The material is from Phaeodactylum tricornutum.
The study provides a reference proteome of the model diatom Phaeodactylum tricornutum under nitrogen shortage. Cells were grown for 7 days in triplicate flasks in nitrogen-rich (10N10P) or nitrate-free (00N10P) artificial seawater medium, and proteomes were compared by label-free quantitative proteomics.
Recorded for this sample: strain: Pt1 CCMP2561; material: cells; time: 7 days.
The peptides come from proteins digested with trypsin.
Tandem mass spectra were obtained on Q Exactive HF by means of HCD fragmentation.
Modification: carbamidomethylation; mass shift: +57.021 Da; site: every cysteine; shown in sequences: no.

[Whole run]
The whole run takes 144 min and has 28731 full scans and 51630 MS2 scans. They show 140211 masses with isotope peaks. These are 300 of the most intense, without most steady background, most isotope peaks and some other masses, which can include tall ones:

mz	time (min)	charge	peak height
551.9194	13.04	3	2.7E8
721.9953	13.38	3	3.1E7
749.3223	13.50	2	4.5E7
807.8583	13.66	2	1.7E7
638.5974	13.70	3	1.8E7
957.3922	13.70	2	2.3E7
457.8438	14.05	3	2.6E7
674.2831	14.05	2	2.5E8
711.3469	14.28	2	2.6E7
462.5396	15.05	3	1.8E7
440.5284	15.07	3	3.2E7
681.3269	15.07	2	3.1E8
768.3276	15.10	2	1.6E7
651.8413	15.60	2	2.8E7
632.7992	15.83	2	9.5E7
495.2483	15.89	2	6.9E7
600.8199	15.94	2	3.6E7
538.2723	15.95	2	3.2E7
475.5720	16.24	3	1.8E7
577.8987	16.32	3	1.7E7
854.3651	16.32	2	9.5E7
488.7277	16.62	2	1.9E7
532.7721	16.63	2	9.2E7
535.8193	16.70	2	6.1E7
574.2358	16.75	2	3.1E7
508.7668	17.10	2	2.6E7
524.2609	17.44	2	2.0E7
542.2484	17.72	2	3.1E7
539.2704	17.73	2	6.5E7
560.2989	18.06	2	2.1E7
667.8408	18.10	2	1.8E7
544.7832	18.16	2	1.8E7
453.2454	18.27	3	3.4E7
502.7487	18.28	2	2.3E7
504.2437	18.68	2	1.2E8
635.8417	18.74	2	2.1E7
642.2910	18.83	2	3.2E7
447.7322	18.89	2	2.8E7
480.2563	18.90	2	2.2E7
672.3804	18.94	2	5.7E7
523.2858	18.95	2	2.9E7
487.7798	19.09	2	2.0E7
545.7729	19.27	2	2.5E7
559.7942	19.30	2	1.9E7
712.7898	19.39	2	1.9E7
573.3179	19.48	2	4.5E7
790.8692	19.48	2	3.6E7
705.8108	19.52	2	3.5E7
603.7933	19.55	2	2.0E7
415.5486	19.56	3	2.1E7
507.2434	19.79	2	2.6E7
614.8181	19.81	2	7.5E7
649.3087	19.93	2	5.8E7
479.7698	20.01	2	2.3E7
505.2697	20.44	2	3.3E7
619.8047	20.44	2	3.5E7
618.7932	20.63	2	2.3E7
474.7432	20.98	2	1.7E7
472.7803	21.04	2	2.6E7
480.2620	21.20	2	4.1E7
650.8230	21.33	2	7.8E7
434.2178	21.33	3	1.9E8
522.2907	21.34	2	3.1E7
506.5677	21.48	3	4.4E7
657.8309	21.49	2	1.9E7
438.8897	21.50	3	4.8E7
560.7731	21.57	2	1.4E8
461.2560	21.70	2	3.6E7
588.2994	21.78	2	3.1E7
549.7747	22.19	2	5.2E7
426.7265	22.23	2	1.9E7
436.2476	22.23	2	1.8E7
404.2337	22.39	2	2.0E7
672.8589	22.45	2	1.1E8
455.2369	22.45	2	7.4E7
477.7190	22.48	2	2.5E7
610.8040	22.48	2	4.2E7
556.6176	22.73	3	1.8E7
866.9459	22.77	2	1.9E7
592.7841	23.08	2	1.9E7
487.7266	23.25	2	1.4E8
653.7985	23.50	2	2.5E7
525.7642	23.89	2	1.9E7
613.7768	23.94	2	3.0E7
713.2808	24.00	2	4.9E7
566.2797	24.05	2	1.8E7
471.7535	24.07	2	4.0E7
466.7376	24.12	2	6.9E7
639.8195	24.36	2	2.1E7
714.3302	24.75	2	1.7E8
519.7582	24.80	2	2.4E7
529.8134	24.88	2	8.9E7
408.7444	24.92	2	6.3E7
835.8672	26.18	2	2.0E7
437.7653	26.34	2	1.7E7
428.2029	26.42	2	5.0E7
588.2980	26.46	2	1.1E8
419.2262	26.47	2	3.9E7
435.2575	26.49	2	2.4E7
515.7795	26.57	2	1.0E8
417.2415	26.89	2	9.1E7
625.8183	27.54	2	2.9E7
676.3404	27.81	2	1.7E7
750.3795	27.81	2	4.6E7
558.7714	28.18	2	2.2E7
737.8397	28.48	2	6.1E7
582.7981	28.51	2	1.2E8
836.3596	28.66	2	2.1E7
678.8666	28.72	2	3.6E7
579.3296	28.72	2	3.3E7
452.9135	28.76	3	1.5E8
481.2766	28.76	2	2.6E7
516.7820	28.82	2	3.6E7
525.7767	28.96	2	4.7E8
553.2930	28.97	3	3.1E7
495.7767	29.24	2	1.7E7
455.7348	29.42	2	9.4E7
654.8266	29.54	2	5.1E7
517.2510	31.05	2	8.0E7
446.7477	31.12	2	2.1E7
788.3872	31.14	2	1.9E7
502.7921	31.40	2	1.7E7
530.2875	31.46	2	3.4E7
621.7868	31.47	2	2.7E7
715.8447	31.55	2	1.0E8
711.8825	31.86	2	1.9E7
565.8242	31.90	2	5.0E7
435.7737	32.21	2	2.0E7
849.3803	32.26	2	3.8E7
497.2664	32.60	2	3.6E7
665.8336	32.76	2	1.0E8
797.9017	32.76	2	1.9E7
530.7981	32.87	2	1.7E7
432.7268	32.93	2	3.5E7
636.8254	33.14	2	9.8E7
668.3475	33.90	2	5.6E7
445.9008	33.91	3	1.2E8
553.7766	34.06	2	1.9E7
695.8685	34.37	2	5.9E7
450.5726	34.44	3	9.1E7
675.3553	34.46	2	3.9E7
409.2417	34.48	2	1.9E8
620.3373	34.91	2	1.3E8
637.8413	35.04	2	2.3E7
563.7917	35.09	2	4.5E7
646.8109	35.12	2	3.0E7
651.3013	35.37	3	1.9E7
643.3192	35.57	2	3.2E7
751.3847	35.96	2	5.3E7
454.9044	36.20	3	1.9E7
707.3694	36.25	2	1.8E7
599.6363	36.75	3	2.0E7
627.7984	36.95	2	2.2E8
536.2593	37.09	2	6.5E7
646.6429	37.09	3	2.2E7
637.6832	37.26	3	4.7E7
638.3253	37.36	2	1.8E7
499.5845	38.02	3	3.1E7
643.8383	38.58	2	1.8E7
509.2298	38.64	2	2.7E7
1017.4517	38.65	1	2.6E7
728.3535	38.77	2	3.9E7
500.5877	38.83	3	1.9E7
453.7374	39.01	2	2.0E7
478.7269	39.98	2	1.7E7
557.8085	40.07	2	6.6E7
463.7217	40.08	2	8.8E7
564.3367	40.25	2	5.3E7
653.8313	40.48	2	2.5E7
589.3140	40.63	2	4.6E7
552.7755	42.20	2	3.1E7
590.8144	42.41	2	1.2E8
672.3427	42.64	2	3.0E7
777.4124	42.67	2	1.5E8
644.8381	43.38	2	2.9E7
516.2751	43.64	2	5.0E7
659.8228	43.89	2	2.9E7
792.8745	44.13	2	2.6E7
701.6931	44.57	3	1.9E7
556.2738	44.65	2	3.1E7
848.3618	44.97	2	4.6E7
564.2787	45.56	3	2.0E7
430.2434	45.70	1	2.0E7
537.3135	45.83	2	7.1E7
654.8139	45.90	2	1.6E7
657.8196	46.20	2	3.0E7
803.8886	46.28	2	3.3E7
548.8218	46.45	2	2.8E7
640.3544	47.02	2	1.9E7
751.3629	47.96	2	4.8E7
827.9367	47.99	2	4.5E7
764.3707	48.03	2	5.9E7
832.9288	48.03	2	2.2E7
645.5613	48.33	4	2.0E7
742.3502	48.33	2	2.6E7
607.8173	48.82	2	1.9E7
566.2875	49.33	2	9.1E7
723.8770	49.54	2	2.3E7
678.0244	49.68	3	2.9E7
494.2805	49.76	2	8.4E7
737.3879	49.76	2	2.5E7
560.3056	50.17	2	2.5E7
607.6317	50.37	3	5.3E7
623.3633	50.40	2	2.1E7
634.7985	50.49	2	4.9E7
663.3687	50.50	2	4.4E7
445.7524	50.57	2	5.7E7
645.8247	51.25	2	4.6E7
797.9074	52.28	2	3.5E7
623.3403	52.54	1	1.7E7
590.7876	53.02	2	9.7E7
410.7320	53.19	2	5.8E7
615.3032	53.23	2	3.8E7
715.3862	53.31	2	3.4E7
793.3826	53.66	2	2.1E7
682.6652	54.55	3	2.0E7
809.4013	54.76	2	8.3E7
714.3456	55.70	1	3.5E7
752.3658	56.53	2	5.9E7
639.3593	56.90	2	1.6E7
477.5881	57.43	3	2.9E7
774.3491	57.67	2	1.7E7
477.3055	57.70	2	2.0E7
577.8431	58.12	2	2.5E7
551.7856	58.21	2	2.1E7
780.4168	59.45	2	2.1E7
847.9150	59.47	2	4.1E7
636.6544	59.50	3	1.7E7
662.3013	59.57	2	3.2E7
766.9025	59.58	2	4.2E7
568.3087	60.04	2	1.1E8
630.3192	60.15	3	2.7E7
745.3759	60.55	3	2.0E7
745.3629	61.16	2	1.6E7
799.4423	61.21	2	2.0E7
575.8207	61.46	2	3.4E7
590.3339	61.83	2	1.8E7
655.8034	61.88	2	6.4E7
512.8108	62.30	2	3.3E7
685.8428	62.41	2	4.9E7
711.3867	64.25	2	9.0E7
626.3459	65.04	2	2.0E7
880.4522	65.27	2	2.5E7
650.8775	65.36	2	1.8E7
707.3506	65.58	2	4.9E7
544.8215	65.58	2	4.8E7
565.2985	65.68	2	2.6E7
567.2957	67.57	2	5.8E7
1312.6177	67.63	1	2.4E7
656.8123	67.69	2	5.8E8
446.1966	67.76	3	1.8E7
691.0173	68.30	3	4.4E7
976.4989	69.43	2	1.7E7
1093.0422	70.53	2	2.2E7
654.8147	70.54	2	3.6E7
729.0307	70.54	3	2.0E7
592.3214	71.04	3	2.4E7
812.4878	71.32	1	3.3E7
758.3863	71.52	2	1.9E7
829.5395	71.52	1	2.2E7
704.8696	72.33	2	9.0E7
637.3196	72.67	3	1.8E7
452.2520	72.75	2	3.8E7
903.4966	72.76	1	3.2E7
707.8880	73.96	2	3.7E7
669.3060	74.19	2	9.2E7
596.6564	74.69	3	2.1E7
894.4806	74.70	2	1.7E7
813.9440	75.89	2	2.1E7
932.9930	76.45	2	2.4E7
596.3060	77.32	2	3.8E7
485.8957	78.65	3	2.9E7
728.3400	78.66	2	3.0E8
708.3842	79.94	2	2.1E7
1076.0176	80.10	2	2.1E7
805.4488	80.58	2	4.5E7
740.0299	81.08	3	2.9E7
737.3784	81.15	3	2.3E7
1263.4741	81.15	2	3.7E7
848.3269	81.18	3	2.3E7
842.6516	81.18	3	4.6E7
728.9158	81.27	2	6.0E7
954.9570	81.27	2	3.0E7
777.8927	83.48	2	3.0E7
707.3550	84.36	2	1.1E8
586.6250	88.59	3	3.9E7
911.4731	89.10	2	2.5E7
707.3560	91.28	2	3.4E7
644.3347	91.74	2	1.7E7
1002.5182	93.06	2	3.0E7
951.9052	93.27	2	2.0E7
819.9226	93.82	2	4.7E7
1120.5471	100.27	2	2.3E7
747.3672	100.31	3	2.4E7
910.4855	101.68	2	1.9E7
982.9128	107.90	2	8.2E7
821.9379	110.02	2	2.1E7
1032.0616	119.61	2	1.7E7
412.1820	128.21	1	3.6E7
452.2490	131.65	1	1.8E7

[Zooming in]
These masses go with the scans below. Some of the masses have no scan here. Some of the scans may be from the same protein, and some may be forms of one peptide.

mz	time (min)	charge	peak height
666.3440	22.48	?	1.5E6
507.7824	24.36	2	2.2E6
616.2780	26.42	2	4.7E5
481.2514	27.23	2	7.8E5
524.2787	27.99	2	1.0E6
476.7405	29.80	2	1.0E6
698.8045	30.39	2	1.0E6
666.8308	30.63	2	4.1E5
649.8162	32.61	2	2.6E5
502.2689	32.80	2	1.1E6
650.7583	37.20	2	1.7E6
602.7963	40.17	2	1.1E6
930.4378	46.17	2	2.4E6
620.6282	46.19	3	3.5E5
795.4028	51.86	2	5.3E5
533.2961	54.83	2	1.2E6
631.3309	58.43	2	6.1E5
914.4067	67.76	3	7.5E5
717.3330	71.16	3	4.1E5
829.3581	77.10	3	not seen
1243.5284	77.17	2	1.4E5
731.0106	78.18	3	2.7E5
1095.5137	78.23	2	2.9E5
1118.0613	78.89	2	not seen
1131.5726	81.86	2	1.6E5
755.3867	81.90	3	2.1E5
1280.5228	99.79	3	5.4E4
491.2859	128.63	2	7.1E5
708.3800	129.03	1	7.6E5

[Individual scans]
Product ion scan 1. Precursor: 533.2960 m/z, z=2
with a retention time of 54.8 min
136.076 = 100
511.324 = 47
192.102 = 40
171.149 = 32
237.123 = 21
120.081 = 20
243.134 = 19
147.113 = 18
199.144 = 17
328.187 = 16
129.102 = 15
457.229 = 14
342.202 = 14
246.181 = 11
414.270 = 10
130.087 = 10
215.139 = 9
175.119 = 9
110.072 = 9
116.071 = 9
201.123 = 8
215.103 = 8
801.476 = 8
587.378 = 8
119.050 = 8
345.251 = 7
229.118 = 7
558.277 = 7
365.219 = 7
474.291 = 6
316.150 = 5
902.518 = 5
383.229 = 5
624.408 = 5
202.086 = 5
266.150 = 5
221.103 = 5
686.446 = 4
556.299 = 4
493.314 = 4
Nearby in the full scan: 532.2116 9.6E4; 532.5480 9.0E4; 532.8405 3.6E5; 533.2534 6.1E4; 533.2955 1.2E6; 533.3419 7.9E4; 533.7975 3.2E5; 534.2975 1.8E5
Likeliest peptide: YTDVLEVVK
Confidence: confident, 99%
Also possible: nothing close
From: Clp R domain-containing protein (PHATR_25856, B5Y5I5)
Fragment annotation: 147.113 is y1+, 246.181 is y2+, 345.251 is y3+, 474.291 is y4+, 587.378 is y5+, 686.446 is y6+, 801.476 is y7+, 902.518 is y8+, 129.102 is y1-H2O+, 130.087 is y1-NH3+, 237.123 is a2+, 316.150 is int. TDV, 342.202 is int. VLE, 457.229 is int. DVLE, 136.076 is Imm-Y
Probably co-isolated: VVEIIPPAVK, 2+, precursor 532.84. Ions: 199.144 is b2+, 328.187 is b3+, 414.270 is y4+, 511.324 is y5+, 624.408 is y6+

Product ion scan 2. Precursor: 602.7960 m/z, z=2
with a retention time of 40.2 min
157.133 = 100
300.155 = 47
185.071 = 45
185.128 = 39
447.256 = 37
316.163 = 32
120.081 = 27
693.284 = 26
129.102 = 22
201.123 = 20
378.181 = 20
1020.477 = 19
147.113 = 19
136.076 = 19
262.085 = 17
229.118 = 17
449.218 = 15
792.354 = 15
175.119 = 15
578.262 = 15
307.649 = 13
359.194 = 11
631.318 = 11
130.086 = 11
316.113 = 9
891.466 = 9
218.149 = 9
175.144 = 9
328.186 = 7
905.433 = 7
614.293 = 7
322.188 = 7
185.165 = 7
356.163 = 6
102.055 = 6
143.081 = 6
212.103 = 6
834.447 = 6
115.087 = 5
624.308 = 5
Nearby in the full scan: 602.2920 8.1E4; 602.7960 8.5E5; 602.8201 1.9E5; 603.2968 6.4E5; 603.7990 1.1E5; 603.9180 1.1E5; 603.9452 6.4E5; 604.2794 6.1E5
Likeliest peptide: AIDLVDEACAK
Confidence: confident, 99%
Also possible: nothing close
From: Clp R domain-containing protein (PHATR_25856, B5Y5I5)
Fragment annotation: 147.113 is y1+, 218.149 is y2+, 378.181 is y3+, 449.218 is y4+, 578.262 is y5+, 693.284 is y6+, 792.354 is y7+, 905.433 is y8+, 1020.477 is y9+, 185.128 is b2+, 300.155 is b3+, 129.102 is y1-H2O+, 130.086 is y1-NH3+, 201.123 is y2-NH3+, 157.133 is a2+, 229.118 is int. ID, 316.113 is int. DEA, 328.186 is int. DLV, 102.055 is Imm-E

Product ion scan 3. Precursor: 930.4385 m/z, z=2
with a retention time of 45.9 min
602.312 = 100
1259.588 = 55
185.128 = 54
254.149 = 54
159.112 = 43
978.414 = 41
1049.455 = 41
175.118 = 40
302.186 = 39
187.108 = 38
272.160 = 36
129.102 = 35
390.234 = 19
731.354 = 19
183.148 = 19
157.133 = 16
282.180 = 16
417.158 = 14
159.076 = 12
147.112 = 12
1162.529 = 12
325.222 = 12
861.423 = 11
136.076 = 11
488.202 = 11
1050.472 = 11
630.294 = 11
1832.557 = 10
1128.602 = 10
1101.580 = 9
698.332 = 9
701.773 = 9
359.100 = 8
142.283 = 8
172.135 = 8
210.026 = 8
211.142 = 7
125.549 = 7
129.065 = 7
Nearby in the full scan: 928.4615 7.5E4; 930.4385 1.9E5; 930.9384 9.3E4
Likeliest peptide: IASVDDPLASCEPDTAAK
Confidence: confident, 99%
Also possible: nothing close
From: carbonic anhydrase (PHATRDRAFT_44526, B7FUE7)
Fragment annotation: 147.112 is y1+, 390.234 is y4+, 602.312 is y6+, 731.354 is y7+, 978.414 is y9+, 1049.455 is y10+, 1162.529 is y11+, 1259.588 is y12+, 630.294 is y12++, 185.128 is b2+, 272.160 is b3+, 698.332 is b7+, 129.102 is y1-H2O+, 254.149 is b3-H2O+, 157.133 is a2+, 159.076 is int. AS, 159.112 is int. SV-CO, 183.148 is int. PL-CO, 187.108 is int. SV, 211.142 is int. PL, 282.180 is int. PLA, 417.158 is int. SVDD

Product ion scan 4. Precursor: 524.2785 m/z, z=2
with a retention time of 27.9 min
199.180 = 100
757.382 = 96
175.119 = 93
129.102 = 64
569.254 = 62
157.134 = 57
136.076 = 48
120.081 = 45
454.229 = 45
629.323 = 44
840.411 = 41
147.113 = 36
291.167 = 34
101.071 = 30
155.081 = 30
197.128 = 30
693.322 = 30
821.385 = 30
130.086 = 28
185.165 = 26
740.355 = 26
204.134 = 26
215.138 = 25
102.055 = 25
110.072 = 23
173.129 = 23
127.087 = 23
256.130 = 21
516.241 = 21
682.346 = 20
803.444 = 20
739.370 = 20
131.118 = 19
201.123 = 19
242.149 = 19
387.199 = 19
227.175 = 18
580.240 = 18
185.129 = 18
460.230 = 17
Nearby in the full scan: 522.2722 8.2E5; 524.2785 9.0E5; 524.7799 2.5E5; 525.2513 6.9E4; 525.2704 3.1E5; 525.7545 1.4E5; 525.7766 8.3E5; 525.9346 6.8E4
Likeliest peptide: IIQLEM(+15.99)ER
Confidence: confident, 98%
Also possible: nothing close
From: Clp R domain-containing protein (PHATR_25856, B5Y5I5)
Fragment annotation: 175.119 is y1+, 580.240 is y4+, 693.322 is y5+, 821.385 is y6+, 227.175 is b2+, 387.199 is y3-CH4SO+, 516.241 is y4-CH4SO+, 629.323 is y5-CH4SO+, 757.382 is y6-CH4SO+, 199.180 is a2+, 101.071 is Imm-Q, 102.055 is Imm-E

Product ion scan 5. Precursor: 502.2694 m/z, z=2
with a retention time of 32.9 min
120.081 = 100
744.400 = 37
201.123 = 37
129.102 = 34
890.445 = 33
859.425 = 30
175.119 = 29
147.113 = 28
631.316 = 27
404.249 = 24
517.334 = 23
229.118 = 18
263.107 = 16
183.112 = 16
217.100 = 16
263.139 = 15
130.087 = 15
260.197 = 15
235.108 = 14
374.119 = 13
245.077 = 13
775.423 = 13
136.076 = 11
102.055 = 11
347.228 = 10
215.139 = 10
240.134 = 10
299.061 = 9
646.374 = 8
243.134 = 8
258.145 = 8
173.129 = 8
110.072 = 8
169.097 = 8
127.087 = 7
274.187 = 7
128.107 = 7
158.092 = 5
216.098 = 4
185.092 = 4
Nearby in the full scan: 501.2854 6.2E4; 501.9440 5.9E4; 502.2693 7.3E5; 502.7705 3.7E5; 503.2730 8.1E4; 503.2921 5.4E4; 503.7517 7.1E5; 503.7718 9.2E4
Likeliest peptide: IDEELGSLK
Confidence: confident, 99%
Also possible: nothing close
From: Clp R domain-containing protein (PHATR_25856, B5Y5I5)
Fragment annotation: 147.113 is y1+, 260.197 is y2+, 347.228 is y3+, 404.249 is y4+, 517.334 is y5+, 646.374 is y6+, 775.423 is y7+, 890.445 is y8+, 229.118 is b2+, 129.102 is y1-H2O+, 130.087 is y1-NH3+, 201.123 is a2+, 240.134 is int. LGS-H2O, 258.145 is int. LGS, 374.119 is int. DEE, 102.055 is Imm-E

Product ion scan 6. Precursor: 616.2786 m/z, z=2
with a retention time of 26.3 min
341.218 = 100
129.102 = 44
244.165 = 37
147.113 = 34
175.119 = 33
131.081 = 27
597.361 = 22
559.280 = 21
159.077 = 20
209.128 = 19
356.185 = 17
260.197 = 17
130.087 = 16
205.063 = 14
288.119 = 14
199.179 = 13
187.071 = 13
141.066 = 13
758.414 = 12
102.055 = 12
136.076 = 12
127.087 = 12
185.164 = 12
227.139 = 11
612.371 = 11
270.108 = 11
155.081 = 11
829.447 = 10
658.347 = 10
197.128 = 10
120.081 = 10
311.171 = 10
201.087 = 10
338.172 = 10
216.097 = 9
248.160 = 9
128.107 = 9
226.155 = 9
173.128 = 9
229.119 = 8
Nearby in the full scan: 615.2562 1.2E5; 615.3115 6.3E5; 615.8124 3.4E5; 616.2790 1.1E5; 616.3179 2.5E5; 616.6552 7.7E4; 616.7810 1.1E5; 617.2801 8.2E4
Likeliest peptide: SAESM(+15.99)YDALTK
Confidence: probable, 90%
Also possible: nothing close
From: Clp R domain-containing protein (PHATR_25856, B5Y5I5)
Fragment annotation: 147.113 is y1+, 248.160 is y2+, 159.077 is b2+, 288.119 is b3+, 129.102 is y1-H2O+, 130.087 is y1-NH3+, 141.066 is b2-H2O+, 270.108 is b3-H2O+, 131.081 is a2+, 102.055 is Imm-E, 136.076 is Imm-Y

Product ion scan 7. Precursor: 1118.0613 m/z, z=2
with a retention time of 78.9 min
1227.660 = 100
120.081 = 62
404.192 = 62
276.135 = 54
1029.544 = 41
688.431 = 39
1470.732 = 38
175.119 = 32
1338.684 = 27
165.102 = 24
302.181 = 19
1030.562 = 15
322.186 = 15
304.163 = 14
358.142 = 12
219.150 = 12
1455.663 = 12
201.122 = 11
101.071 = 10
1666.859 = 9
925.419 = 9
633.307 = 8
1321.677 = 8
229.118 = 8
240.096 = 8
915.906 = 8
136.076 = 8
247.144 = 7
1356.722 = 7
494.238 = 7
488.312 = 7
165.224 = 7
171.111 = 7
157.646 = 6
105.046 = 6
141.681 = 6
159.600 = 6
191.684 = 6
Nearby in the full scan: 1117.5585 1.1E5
Likeliest peptide: FQQVM(+15.99)IDQPTPEDTVSILR with an M+2 precursor
Confidence: probable, 90%
Also possible: nothing close
From: Clp R domain-containing protein (PHATR_25856, B5Y5I5)
Fragment annotation: 175.119 is y1+, 488.312 is y4+, 688.431 is y6+, 1029.544 is y9+, 1227.660 is y11+, 1470.732 is y13+, 276.135 is b2+, 404.192 is b3+, 1338.684 is y12-NH3+, 1666.859 is y15-CH4SO+, 201.122 is int. TV, 229.118 is int. ID, 101.071 is Imm-Q, 120.081 is Imm-F

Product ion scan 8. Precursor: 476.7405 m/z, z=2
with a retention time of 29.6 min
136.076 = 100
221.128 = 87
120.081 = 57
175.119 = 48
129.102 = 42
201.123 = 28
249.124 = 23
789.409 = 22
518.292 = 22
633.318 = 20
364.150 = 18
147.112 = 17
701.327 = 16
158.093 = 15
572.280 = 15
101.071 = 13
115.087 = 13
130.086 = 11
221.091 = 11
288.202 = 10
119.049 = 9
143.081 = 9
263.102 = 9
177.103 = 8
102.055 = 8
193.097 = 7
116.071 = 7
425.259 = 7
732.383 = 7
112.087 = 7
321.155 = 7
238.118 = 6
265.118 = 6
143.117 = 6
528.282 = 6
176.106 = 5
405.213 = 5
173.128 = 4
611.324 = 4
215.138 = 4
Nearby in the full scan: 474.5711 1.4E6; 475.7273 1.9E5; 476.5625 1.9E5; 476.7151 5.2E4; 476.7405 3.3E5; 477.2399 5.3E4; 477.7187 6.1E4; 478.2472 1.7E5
Likeliest peptide: YGVDLTER
Confidence: confident, 99%
Also possible: nothing close
From: Clp R domain-containing protein (PHATR_25856, B5Y5I5)
Fragment annotation: 175.119 is y1+, 405.213 is y3+, 518.292 is y4+, 633.318 is y5+, 732.383 is y6+, 789.409 is y7+, 221.091 is b2+, 158.093 is y1-NH3+, 193.097 is a2+, 102.055 is Imm-E, 112.087 is Imm-R-NH3, 136.076 is Imm-Y

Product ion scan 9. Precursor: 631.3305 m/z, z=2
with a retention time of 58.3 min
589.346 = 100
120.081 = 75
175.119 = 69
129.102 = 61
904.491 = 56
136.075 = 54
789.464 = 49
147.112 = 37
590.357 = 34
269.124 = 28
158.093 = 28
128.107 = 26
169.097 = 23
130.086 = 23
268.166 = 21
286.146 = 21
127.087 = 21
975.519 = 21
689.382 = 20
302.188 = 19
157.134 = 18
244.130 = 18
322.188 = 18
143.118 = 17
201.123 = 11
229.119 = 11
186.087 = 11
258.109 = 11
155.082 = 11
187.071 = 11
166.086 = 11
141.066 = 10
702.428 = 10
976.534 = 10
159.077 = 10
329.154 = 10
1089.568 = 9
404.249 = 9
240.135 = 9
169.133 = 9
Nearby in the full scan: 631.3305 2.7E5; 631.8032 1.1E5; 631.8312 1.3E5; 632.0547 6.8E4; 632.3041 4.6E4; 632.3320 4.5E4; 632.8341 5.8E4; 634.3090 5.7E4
Likeliest peptide: ATNADSLPAVFR
Confidence: confident, 99%
Also possible: nothing close
From: Clp R domain-containing protein (PHATR_25856, B5Y5I5)
Fragment annotation: 175.119 is y1+, 322.188 is y2+, 589.346 is y5+, 702.428 is y6+, 789.464 is y7+, 904.491 is y8+, 975.519 is y9+, 1089.568 is y10+, 158.093 is y1-NH3+, 155.082 is b2-H2O+, 269.124 is b3-H2O+, 159.077 is int. AD-CO, 169.097 is int. PA, 186.087 is int. NA, 187.071 is int. AD, 201.123 is int. SL, 268.166 is int. PAV, 120.081 is Imm-F

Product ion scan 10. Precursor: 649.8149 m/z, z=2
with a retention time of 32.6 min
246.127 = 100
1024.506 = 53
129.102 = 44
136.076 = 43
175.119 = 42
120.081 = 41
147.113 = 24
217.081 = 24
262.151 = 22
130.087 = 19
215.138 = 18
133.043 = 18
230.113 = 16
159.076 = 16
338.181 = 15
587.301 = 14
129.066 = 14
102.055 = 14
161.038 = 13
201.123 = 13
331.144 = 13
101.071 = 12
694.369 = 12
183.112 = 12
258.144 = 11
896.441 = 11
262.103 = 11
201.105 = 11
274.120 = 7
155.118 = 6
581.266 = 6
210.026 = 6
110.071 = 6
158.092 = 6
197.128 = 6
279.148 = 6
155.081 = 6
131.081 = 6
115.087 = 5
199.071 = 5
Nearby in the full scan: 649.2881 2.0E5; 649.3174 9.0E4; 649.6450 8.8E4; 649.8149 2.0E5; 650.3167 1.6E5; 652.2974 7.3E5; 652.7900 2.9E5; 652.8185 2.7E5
Likeliest peptide: CIGATTINEYR with an M+1 precursor
Confidence: confident, 99%
Also possible: nothing close
From: Clp R domain-containing protein (PHATR_25856, B5Y5I5)
Fragment annotation: 175.119 is y1+, 338.181 is y2+, 581.266 is y4+, 896.441 is y7+, 1024.506 is y9+, 274.120 is b2+, 331.144 is b3+, 158.092 is y1-NH3+, 133.043 is a1+, 246.127 is a2+, 101.071 is int. GA-CO, 129.066 is int. GA, 197.128 is int. TI-H2O, 215.138 is int. TI, 230.113 is int. GAT, 102.055 is Imm-E, 136.076 is Imm-Y

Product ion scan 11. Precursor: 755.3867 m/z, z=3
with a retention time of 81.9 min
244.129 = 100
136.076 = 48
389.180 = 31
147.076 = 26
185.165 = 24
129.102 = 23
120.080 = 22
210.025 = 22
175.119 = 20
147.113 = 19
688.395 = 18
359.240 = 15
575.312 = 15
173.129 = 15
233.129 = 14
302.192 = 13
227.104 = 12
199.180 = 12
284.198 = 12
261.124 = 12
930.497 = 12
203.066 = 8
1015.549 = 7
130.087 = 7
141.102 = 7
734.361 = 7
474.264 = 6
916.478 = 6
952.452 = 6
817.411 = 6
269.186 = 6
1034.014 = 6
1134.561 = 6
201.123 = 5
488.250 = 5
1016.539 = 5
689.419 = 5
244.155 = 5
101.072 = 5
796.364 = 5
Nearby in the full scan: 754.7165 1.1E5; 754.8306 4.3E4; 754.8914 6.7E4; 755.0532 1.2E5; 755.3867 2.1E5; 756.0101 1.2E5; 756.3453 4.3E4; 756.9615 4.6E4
Likeliest peptide: LLGAPPGYVGYDEGGQLTDAIR with an M+2 precursor
Confidence: probable, 90%
Also possible: nothing close
From: Clp R domain-containing protein (PHATR_25856, B5Y5I5)
Fragment annotation: 175.119 is y1+, 359.240 is y3+, 474.264 is y4+, 575.312 is y5+, 688.395 is y6+, 930.497 is y9+, 284.198 is b3+, 199.180 is a2+, 101.072 is Imm-Q, 136.076 is Imm-Y

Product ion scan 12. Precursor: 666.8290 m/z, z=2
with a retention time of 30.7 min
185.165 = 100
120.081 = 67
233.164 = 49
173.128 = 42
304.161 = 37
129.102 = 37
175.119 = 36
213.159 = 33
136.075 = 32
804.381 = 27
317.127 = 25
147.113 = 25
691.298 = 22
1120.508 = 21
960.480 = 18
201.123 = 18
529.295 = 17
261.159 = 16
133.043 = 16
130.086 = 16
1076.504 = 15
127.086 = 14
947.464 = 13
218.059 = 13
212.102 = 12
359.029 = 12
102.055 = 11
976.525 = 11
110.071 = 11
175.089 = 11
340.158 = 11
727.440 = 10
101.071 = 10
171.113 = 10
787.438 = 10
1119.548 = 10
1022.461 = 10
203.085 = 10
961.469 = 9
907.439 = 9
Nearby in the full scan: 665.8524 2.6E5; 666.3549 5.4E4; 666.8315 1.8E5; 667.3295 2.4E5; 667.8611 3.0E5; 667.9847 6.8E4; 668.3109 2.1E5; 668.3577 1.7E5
Likeliest peptide: IVCGVLSNADER
Confidence: confident, 99%
Also possible: nothing close
From: Uncharacterized protein (PTTT1_LOCUS35903, A0A8J9SB21)
Fragment annotation: 175.119 is y1+, 304.161 is y2+, 691.298 is y6+, 804.381 is y7+, 960.480 is y9+, 1120.508 is y10+, 213.159 is b2+, 185.165 is a2+, 317.127 is int. VCG, 102.055 is Imm-E, 133.043 is Imm-C(cam)

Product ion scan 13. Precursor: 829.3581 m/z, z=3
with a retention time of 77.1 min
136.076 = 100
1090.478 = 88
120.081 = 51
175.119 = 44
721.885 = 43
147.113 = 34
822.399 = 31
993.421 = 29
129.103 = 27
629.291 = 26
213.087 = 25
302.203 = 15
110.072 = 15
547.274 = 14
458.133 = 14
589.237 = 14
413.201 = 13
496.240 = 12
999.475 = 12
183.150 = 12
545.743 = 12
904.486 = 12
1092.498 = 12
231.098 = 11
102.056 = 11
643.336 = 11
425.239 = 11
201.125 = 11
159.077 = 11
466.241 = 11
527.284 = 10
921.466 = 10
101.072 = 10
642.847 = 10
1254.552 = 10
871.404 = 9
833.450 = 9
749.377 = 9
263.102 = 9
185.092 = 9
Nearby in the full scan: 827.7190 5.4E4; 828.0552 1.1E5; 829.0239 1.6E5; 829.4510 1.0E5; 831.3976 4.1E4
Likeliest peptide: EECGLPSVETEYPGCFYYQR with an M+2 precursor
Confidence: probable, 90%
Also possible: nothing close
From: carbonic anhydrase (PHATRDRAFT_44526, B7FUE7)
Fragment annotation: 175.119 is y1+, 466.241 is y3+, 993.421 is y7+, 1090.478 is y8+, 545.743 is y8++, 458.133 is b4-H2O+, 102.056 is a1+, 231.098 is a2+, 185.092 is int. PS, 413.201 is int. PSVE, 101.072 is Imm-Q, 120.081 is Imm-F, 136.076 is Imm-Y

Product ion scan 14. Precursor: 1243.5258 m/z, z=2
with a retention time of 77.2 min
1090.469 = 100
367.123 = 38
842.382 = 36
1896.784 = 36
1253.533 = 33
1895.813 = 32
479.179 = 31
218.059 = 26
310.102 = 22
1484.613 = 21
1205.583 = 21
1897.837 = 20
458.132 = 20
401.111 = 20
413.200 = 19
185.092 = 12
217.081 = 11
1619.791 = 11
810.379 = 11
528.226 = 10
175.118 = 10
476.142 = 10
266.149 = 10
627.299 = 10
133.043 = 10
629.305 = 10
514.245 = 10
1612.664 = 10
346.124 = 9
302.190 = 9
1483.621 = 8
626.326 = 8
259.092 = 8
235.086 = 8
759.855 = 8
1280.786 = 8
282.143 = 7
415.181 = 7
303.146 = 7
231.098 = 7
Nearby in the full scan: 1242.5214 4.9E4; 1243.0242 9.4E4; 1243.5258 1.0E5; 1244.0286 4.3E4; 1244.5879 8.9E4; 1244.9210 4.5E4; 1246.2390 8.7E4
Likeliest peptide: EECGLPSVETEYPGCFYYQR with an M+2 precursor
Confidence: probable, 90%
Also possible: nothing close
From: carbonic anhydrase (PHATRDRAFT_44526, B7FUE7)
Fragment annotation: 175.118 is y1+, 629.305 is y4+, 1090.469 is y8+, 1253.533 is y9+, 1483.621 is y11+, 1612.664 is y12+, 1895.813 is y15+, 259.092 is b2+, 476.142 is b4+, 401.111 is b3-H2O+, 458.132 is b4-H2O+, 231.098 is a2+, 413.200 is int. PSVE, 514.245 is int. PSVET, 133.043 is Imm-C(cam), 1484.613 is y11+ iso1

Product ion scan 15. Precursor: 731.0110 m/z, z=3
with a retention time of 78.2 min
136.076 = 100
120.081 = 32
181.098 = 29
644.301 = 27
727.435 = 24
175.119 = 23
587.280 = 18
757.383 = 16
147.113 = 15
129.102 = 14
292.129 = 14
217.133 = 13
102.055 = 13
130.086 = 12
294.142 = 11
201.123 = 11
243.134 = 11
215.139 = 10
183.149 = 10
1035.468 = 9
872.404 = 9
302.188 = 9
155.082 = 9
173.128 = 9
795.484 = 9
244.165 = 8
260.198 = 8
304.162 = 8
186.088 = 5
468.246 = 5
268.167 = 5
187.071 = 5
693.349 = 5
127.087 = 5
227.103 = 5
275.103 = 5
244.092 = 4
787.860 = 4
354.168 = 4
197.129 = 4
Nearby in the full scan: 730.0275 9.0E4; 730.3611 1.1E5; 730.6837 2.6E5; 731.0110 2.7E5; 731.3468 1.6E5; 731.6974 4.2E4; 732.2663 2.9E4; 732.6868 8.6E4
Likeliest peptide: ELEELENIGQYDLGPGEER with an M+1 precursor
Confidence: probable, 85%
Also possible: nothing close
From: Clp R domain-containing protein (PHATR_25856, B5Y5I5)
Fragment annotation: 175.119 is y1+, 304.162 is y2+, 587.280 is y5+, 294.142 is y5++, 644.301 is y6+, 757.383 is y7+, 872.404 is y8+, 1035.468 is y9+, 243.134 is b2+, 354.168 is b3-H2O+, 102.055 is a1+, 215.139 is a2+, 127.087 is int. GP-CO, 155.082 is int. GP, 186.088 is int. GQ, 187.071 is int. GE, 244.092 is int. EN, 268.167 is int. LGP, 292.129 is int. QY, 136.076 is Imm-Y

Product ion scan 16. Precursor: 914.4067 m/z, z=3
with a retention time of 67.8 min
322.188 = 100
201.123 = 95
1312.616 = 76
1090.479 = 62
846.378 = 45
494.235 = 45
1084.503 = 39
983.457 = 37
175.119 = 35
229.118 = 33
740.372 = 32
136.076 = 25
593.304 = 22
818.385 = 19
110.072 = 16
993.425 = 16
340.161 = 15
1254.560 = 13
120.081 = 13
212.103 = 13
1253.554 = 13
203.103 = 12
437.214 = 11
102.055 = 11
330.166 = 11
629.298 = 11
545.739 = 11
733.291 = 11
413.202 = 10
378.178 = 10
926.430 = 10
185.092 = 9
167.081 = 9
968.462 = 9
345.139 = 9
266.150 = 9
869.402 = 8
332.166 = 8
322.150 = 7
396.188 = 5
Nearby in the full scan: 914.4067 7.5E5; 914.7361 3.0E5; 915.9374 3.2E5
Likeliest peptide: TREECGLPSVETEYPGCFYYQR
Confidence: probable, 90%
Also possible: nothing close
From: carbonic anhydrase (PHATRDRAFT_44526, B7FUE7)
Fragment annotation: 175.119 is y1+, 629.298 is y4+, 993.425 is y7+, 1090.479 is y8+, 545.739 is y8++, 1253.554 is y9+, 733.291 is b6+, 846.378 is b7+, 818.385 is a7+, 330.166 is int. VET, 413.202 is int. PSVE, 102.055 is Imm-E, 120.081 is Imm-F, 136.076 is Imm-Y, 1254.560 is y9+ iso1

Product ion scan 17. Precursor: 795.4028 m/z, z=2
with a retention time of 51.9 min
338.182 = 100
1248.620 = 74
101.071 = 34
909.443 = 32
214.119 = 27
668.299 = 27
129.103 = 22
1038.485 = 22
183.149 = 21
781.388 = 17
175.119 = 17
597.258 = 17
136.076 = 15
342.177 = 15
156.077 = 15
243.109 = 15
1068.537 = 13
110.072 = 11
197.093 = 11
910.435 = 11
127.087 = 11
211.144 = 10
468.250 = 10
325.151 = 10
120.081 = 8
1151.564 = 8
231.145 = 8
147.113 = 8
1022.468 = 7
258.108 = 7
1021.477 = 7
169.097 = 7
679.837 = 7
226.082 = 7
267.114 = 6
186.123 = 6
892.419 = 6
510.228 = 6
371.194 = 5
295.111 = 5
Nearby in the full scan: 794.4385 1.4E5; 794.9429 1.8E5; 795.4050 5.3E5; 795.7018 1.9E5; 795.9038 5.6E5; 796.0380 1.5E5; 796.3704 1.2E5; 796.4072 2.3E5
Likeliest peptide: VNQPIEQLASGDYR
Confidence: confident, 99%
Also possible: nothing close
From: carbonic anhydrase (PHATRDRAFT_44526, B7FUE7)
Fragment annotation: 175.119 is y1+, 338.182 is y2+, 510.228 is y4+, 597.258 is y5+, 668.299 is y6+, 781.388 is y7+, 909.443 is y8+, 1038.485 is y9+, 1151.564 is y10+, 1248.620 is y11+, 214.119 is b2+, 342.177 is b3+, 892.419 is y8-NH3+, 679.837 is y12-H2O++, 197.093 is b2-NH3+, 325.151 is b3-NH3+, 186.123 is a2+, 183.149 is int. PI-CO, 211.144 is int. PI, 243.109 is int. NQ, 258.108 is int. EQ, 371.194 is int. IEQ, 101.071 is Imm-Q, 136.076 is Imm-Y

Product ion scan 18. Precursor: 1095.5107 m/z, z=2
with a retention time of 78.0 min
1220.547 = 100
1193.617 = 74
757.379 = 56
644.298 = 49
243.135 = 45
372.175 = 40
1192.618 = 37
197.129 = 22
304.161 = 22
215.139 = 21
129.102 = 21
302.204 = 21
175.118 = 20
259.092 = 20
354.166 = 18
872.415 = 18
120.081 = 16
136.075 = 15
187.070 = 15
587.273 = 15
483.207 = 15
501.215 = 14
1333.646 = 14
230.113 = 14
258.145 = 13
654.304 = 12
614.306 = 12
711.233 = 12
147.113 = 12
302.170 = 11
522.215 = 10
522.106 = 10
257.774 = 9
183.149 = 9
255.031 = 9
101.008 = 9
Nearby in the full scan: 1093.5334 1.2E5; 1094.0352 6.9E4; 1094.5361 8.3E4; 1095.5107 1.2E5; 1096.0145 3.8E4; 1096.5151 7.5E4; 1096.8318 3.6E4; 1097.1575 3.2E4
Likeliest peptide: ELEELENIGQYDLGPGEER
Confidence: confident, 99%
Also possible: nothing close
From: Clp R domain-containing protein (PHATR_25856, B5Y5I5)
Fragment annotation: 175.118 is y1+, 304.161 is y2+, 587.273 is y5+, 644.298 is y6+, 757.379 is y7+, 872.415 is y8+, 1220.547 is y11+, 1333.646 is y12+, 243.135 is b2+, 372.175 is b3+, 501.215 is b4+, 614.306 is b5+, 354.166 is b3-H2O+, 483.207 is b4-H2O+, 215.139 is a2+, 187.070 is int. GE, 259.092 is int. EE, 136.075 is Imm-Y

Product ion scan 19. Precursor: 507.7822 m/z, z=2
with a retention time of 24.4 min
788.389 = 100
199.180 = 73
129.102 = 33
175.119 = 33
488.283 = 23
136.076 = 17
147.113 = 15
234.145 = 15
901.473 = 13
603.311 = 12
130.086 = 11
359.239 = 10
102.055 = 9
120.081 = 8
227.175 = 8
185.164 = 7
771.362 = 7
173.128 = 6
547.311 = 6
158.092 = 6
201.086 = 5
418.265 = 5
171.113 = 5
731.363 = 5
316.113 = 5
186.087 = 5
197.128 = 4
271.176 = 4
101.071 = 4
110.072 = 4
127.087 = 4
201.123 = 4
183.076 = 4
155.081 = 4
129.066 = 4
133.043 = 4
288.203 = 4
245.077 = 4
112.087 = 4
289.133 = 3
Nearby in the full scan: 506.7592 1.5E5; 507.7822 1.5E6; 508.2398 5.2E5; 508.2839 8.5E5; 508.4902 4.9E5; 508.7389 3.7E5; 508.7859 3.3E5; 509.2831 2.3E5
Likeliest peptide: LIGQDEAIR
Confidence: confident, 99%
Also possible: nothing close
From: Clp R domain-containing protein (PHATR_25856, B5Y5I5)
Fragment annotation: 175.119 is y1+, 288.203 is y2+, 359.239 is y3+, 488.283 is y4+, 603.311 is y5+, 731.363 is y6+, 788.389 is y7+, 901.473 is y8+, 227.175 is b2+, 158.092 is y1-NH3+, 271.176 is y2-NH3+, 771.362 is y7-NH3+, 199.180 is a2+, 171.113 is int. IG, 183.076 is int. EA-H2O, 186.087 is int. GQ, 201.086 is int. EA, 245.077 is int. DE, 316.113 is int. DEA, 101.071 is Imm-Q, 102.055 is Imm-E, 112.087 is Imm-R-NH3

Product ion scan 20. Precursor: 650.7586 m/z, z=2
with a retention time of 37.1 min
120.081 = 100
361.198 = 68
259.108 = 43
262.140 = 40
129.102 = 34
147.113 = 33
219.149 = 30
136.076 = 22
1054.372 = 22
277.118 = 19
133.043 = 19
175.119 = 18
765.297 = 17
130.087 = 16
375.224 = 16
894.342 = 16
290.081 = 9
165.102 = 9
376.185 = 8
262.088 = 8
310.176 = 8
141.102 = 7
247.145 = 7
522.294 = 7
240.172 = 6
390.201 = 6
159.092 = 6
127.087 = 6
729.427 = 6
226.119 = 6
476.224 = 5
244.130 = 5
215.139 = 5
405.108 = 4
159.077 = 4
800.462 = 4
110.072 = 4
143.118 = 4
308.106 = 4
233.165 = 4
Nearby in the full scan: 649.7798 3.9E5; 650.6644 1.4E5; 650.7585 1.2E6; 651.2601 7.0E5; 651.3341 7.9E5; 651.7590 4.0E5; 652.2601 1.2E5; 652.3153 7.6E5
Likeliest peptide: VFCECEDWR
Confidence: confident, 99%
Also possible: nothing close
From: carbonic anhydrase (PHATRDRAFT_44526, B7FUE7)
Fragment annotation: 175.119 is y1+, 361.198 is y2+, 476.224 is y3+, 765.297 is y5+, 894.342 is y6+, 1054.372 is y7+, 247.145 is b2+, 219.149 is a2+, 262.088 is int. CE-CO, 290.081 is int. CE, 308.106 is int. FC, 405.108 is int. CED, 120.081 is Imm-F, 133.043 is Imm-C(cam), 159.092 is Imm-W

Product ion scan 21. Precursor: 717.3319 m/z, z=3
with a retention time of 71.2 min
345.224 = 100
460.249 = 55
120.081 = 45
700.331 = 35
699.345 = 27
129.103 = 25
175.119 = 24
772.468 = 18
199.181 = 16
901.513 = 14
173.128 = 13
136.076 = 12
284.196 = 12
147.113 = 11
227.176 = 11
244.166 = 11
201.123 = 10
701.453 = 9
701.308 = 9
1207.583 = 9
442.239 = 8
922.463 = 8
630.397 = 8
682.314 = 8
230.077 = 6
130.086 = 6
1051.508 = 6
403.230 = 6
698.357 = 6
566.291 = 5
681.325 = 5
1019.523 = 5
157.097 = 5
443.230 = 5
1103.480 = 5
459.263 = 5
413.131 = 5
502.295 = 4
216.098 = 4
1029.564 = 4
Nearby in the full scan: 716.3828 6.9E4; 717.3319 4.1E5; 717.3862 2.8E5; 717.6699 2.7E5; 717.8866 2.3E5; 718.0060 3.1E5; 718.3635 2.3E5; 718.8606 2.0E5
Likeliest peptide: LSLQSDFEKYEEDGNTFK
Confidence: possible, 60%
Also possible: nothing close
From: Clp R domain-containing protein (PHATR_25856, B5Y5I5), if the peptide is right
Fragment annotation: 147.113 is y1+, 566.291 is y5+, 681.325 is y6+, 201.123 is b2+, 129.103 is y1-H2O+, 130.086 is y1-NH3+, 173.128 is a2+, 120.081 is Imm-F, 136.076 is Imm-Y

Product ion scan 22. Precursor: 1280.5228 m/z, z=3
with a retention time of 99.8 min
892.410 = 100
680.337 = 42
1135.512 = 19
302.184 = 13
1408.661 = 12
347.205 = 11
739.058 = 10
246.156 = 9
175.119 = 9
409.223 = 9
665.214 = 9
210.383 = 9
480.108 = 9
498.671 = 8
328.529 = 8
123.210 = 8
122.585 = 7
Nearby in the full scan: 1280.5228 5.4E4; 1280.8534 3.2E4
Likeliest peptide: GTDGTDYGPEDWDQVSCTDTETCLGWPDGFETAR with an M+1 precursor
Confidence: possible, 60%
Also possible: nothing close
From: carbonic anhydrase (PHATRDRAFT_44526, B7FUE7), if the peptide is right
Fragment annotation: 175.119 is y1+, 246.156 is y2+, 347.205 is y3+, 680.337 is y6+, 892.410 is y8+, 1135.512 is y10+

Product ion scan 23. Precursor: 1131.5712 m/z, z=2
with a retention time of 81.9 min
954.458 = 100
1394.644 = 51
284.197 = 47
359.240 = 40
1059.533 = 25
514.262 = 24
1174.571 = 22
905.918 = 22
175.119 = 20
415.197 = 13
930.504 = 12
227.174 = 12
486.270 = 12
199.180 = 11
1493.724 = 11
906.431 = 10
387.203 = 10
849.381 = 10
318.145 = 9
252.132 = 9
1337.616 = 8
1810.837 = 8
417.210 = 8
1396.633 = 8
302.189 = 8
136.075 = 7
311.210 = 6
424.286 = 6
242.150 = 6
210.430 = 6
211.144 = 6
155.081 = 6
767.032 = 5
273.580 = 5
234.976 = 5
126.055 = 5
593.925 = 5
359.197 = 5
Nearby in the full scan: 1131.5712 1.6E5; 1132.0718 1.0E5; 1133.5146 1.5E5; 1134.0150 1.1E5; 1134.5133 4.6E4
Likeliest peptide: LLGAPPGYVGYDEGGQLTDAIR
Confidence: confident, 99%
Also possible: nothing close
From: Clp R domain-containing protein (PHATR_25856, B5Y5I5)
Fragment annotation: 175.119 is y1+, 359.240 is y3+, 930.504 is y9+, 1059.533 is y10+, 1174.571 is y11+, 1337.616 is y12+, 1394.644 is y13+, 1493.724 is y14+, 1810.837 is y17+, 905.918 is y17++, 954.458 is y18++, 227.174 is b2+, 284.197 is b3+, 199.180 is a2+, 155.081 is int. PG, 242.150 is int. QL, 252.132 is int. PPG, 318.145 is int. PGY, 415.197 is int. PPGY, 417.210 is int. PGYV, 514.262 is int. PPGYV, 136.075 is Imm-Y

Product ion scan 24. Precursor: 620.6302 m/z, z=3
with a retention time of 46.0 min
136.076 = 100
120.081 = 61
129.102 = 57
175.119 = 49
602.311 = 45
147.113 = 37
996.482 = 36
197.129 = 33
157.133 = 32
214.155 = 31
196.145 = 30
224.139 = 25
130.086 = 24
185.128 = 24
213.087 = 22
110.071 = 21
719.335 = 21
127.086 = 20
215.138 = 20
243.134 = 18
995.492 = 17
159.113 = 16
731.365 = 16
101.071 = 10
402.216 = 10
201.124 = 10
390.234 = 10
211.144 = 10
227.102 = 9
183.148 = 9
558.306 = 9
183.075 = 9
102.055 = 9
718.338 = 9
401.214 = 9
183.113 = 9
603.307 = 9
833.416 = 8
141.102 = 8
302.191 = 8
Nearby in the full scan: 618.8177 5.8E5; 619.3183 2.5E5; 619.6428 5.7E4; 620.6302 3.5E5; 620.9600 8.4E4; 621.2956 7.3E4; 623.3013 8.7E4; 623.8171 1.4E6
The same neutral mass as scan 3, at another charge and at about the same time. Recurring here: scan 3's b2+, y1+, y4+, y6+ and y7+.
Likeliest peptide: IASVDDPLASCEPDTAAK
Confidence: probable, 90%
Also possible: nothing close
From: carbonic anhydrase (PHATRDRAFT_44526, B7FUE7)
Fragment annotation: 147.113 is y1+, 390.234 is y4+, 602.311 is y6+, 731.365 is y7+, 185.128 is b2+, 129.102 is y1-H2O+, 130.086 is y1-NH3+, 201.124 is y2-NH3+, 157.133 is a2+, 102.055 is Imm-E

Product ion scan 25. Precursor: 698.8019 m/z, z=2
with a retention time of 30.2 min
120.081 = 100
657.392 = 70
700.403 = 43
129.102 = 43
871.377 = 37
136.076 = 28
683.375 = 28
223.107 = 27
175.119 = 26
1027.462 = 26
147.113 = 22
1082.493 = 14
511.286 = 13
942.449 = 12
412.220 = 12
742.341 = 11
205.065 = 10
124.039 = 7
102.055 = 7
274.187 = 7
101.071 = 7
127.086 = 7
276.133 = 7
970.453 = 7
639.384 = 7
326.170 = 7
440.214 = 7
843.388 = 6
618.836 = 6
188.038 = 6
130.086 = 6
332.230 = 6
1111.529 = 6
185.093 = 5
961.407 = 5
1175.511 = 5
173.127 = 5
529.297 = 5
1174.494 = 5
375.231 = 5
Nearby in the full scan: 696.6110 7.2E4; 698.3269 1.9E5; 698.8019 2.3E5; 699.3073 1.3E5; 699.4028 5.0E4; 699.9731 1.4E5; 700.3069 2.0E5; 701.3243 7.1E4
Likeliest peptide: RPTEEEEVGM(+15.99)FG
Confidence: probable, 90%
Also possible: nothing close
From: Clp R domain-containing protein (PHATR_25856, B5Y5I5)
Fragment annotation: 223.107 is y2+, 742.341 is b6+, 871.377 is b7+, 970.453 is b8+, 1027.462 is b9+, 1174.494 is b10+, 942.449 is a8+, 102.055 is Imm-E, 120.081 is Imm-F

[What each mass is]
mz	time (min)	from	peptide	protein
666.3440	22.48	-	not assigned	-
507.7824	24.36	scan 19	LIGQDEAIR	Clp R domain-containing protein (B5Y5I5)
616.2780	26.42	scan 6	SAESM(+15.99)YDALTK	Clp R domain-containing protein (B5Y5I5)
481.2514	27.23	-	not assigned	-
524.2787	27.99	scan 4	IIQLEM(+15.99)ER	Clp R domain-containing protein (B5Y5I5)
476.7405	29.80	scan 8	YGVDLTER	Clp R domain-containing protein (B5Y5I5)
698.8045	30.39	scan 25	RPTEEEEVGM(+15.99)FG	Clp R domain-containing protein (B5Y5I5)
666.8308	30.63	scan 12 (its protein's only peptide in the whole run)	IVCGVLSNADER	Uncharacterized protein (A0A8J9SB21) (rests on one peptide)
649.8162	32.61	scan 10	CIGATTINEYR with an M+1 precursor	Clp R domain-containing protein (B5Y5I5)
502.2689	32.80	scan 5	IDEELGSLK	Clp R domain-containing protein (B5Y5I5)
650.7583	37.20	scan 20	VFCECEDWR	carbonic anhydrase (B7FUE7)
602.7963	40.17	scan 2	AIDLVDEACAK	Clp R domain-containing protein (B5Y5I5)
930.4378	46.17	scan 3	IASVDDPLASCEPDTAAK	carbonic anhydrase (B7FUE7)
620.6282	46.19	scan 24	IASVDDPLASCEPDTAAK	carbonic anhydrase (B7FUE7)
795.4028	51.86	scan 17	VNQPIEQLASGDYR	carbonic anhydrase (B7FUE7)
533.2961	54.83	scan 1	YTDVLEVVK	Clp R domain-containing protein (B5Y5I5)
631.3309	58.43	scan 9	ATNADSLPAVFR	Clp R domain-containing protein (B5Y5I5)
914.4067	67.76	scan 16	TREECGLPSVETEYPGCFYYQR	carbonic anhydrase (B7FUE7)
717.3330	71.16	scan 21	LSLQSDFEKYEEDGNTFK (uncertain)	Clp R domain-containing protein (B5Y5I5), if the peptide is right
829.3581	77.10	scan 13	EECGLPSVETEYPGCFYYQR with an M+2 precursor	carbonic anhydrase (B7FUE7)
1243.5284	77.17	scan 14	EECGLPSVETEYPGCFYYQR with an M+2 precursor	carbonic anhydrase (B7FUE7)
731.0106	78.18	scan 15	ELEELENIGQYDLGPGEER with an M+1 precursor	Clp R domain-containing protein (B5Y5I5)
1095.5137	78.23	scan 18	ELEELENIGQYDLGPGEER	Clp R domain-containing protein (B5Y5I5)
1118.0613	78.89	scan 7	FQQVM(+15.99)IDQPTPEDTVSILR with an M+2 precursor	Clp R domain-containing protein (B5Y5I5)
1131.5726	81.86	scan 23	LLGAPPGYVGYDEGGQLTDAIR	Clp R domain-containing protein (B5Y5I5)
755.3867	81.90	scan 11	LLGAPPGYVGYDEGGQLTDAIR with an M+2 precursor	Clp R domain-containing protein (B5Y5I5)
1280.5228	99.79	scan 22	GTDGTDYGPEDWDQVSCTDTETCLGWPDGFETAR with an M+1 precursor (uncertain)	carbonic anhydrase (B7FUE7), if the peptide is right
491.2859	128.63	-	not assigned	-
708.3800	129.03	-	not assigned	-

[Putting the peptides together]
- Scans 1, 2, 4, 5, 6, 7, 8, 9, 10, 11, 15, 18, 19, 23 and 25: 13 peptides of Clp R domain-containing protein (PHATR_25856, B5Y5I5). These scans cover residues 229-237, 250-268, 407-417, 430-448, 487-497, 516-523, 552-560, 620-638, 683-691, 759-780 and 974-997 of its 997 residues. Scan 21 may belong here too.
- Scans 3, 13, 14, 16, 17, 20 and 24: 5 peptides of carbonic anhydrase (PHATRDRAFT_44526, B7FUE7). These scans cover residues 141-154, 254-275, 444-461 and 486-494 of its 524 residues. Scan 22 may belong here too.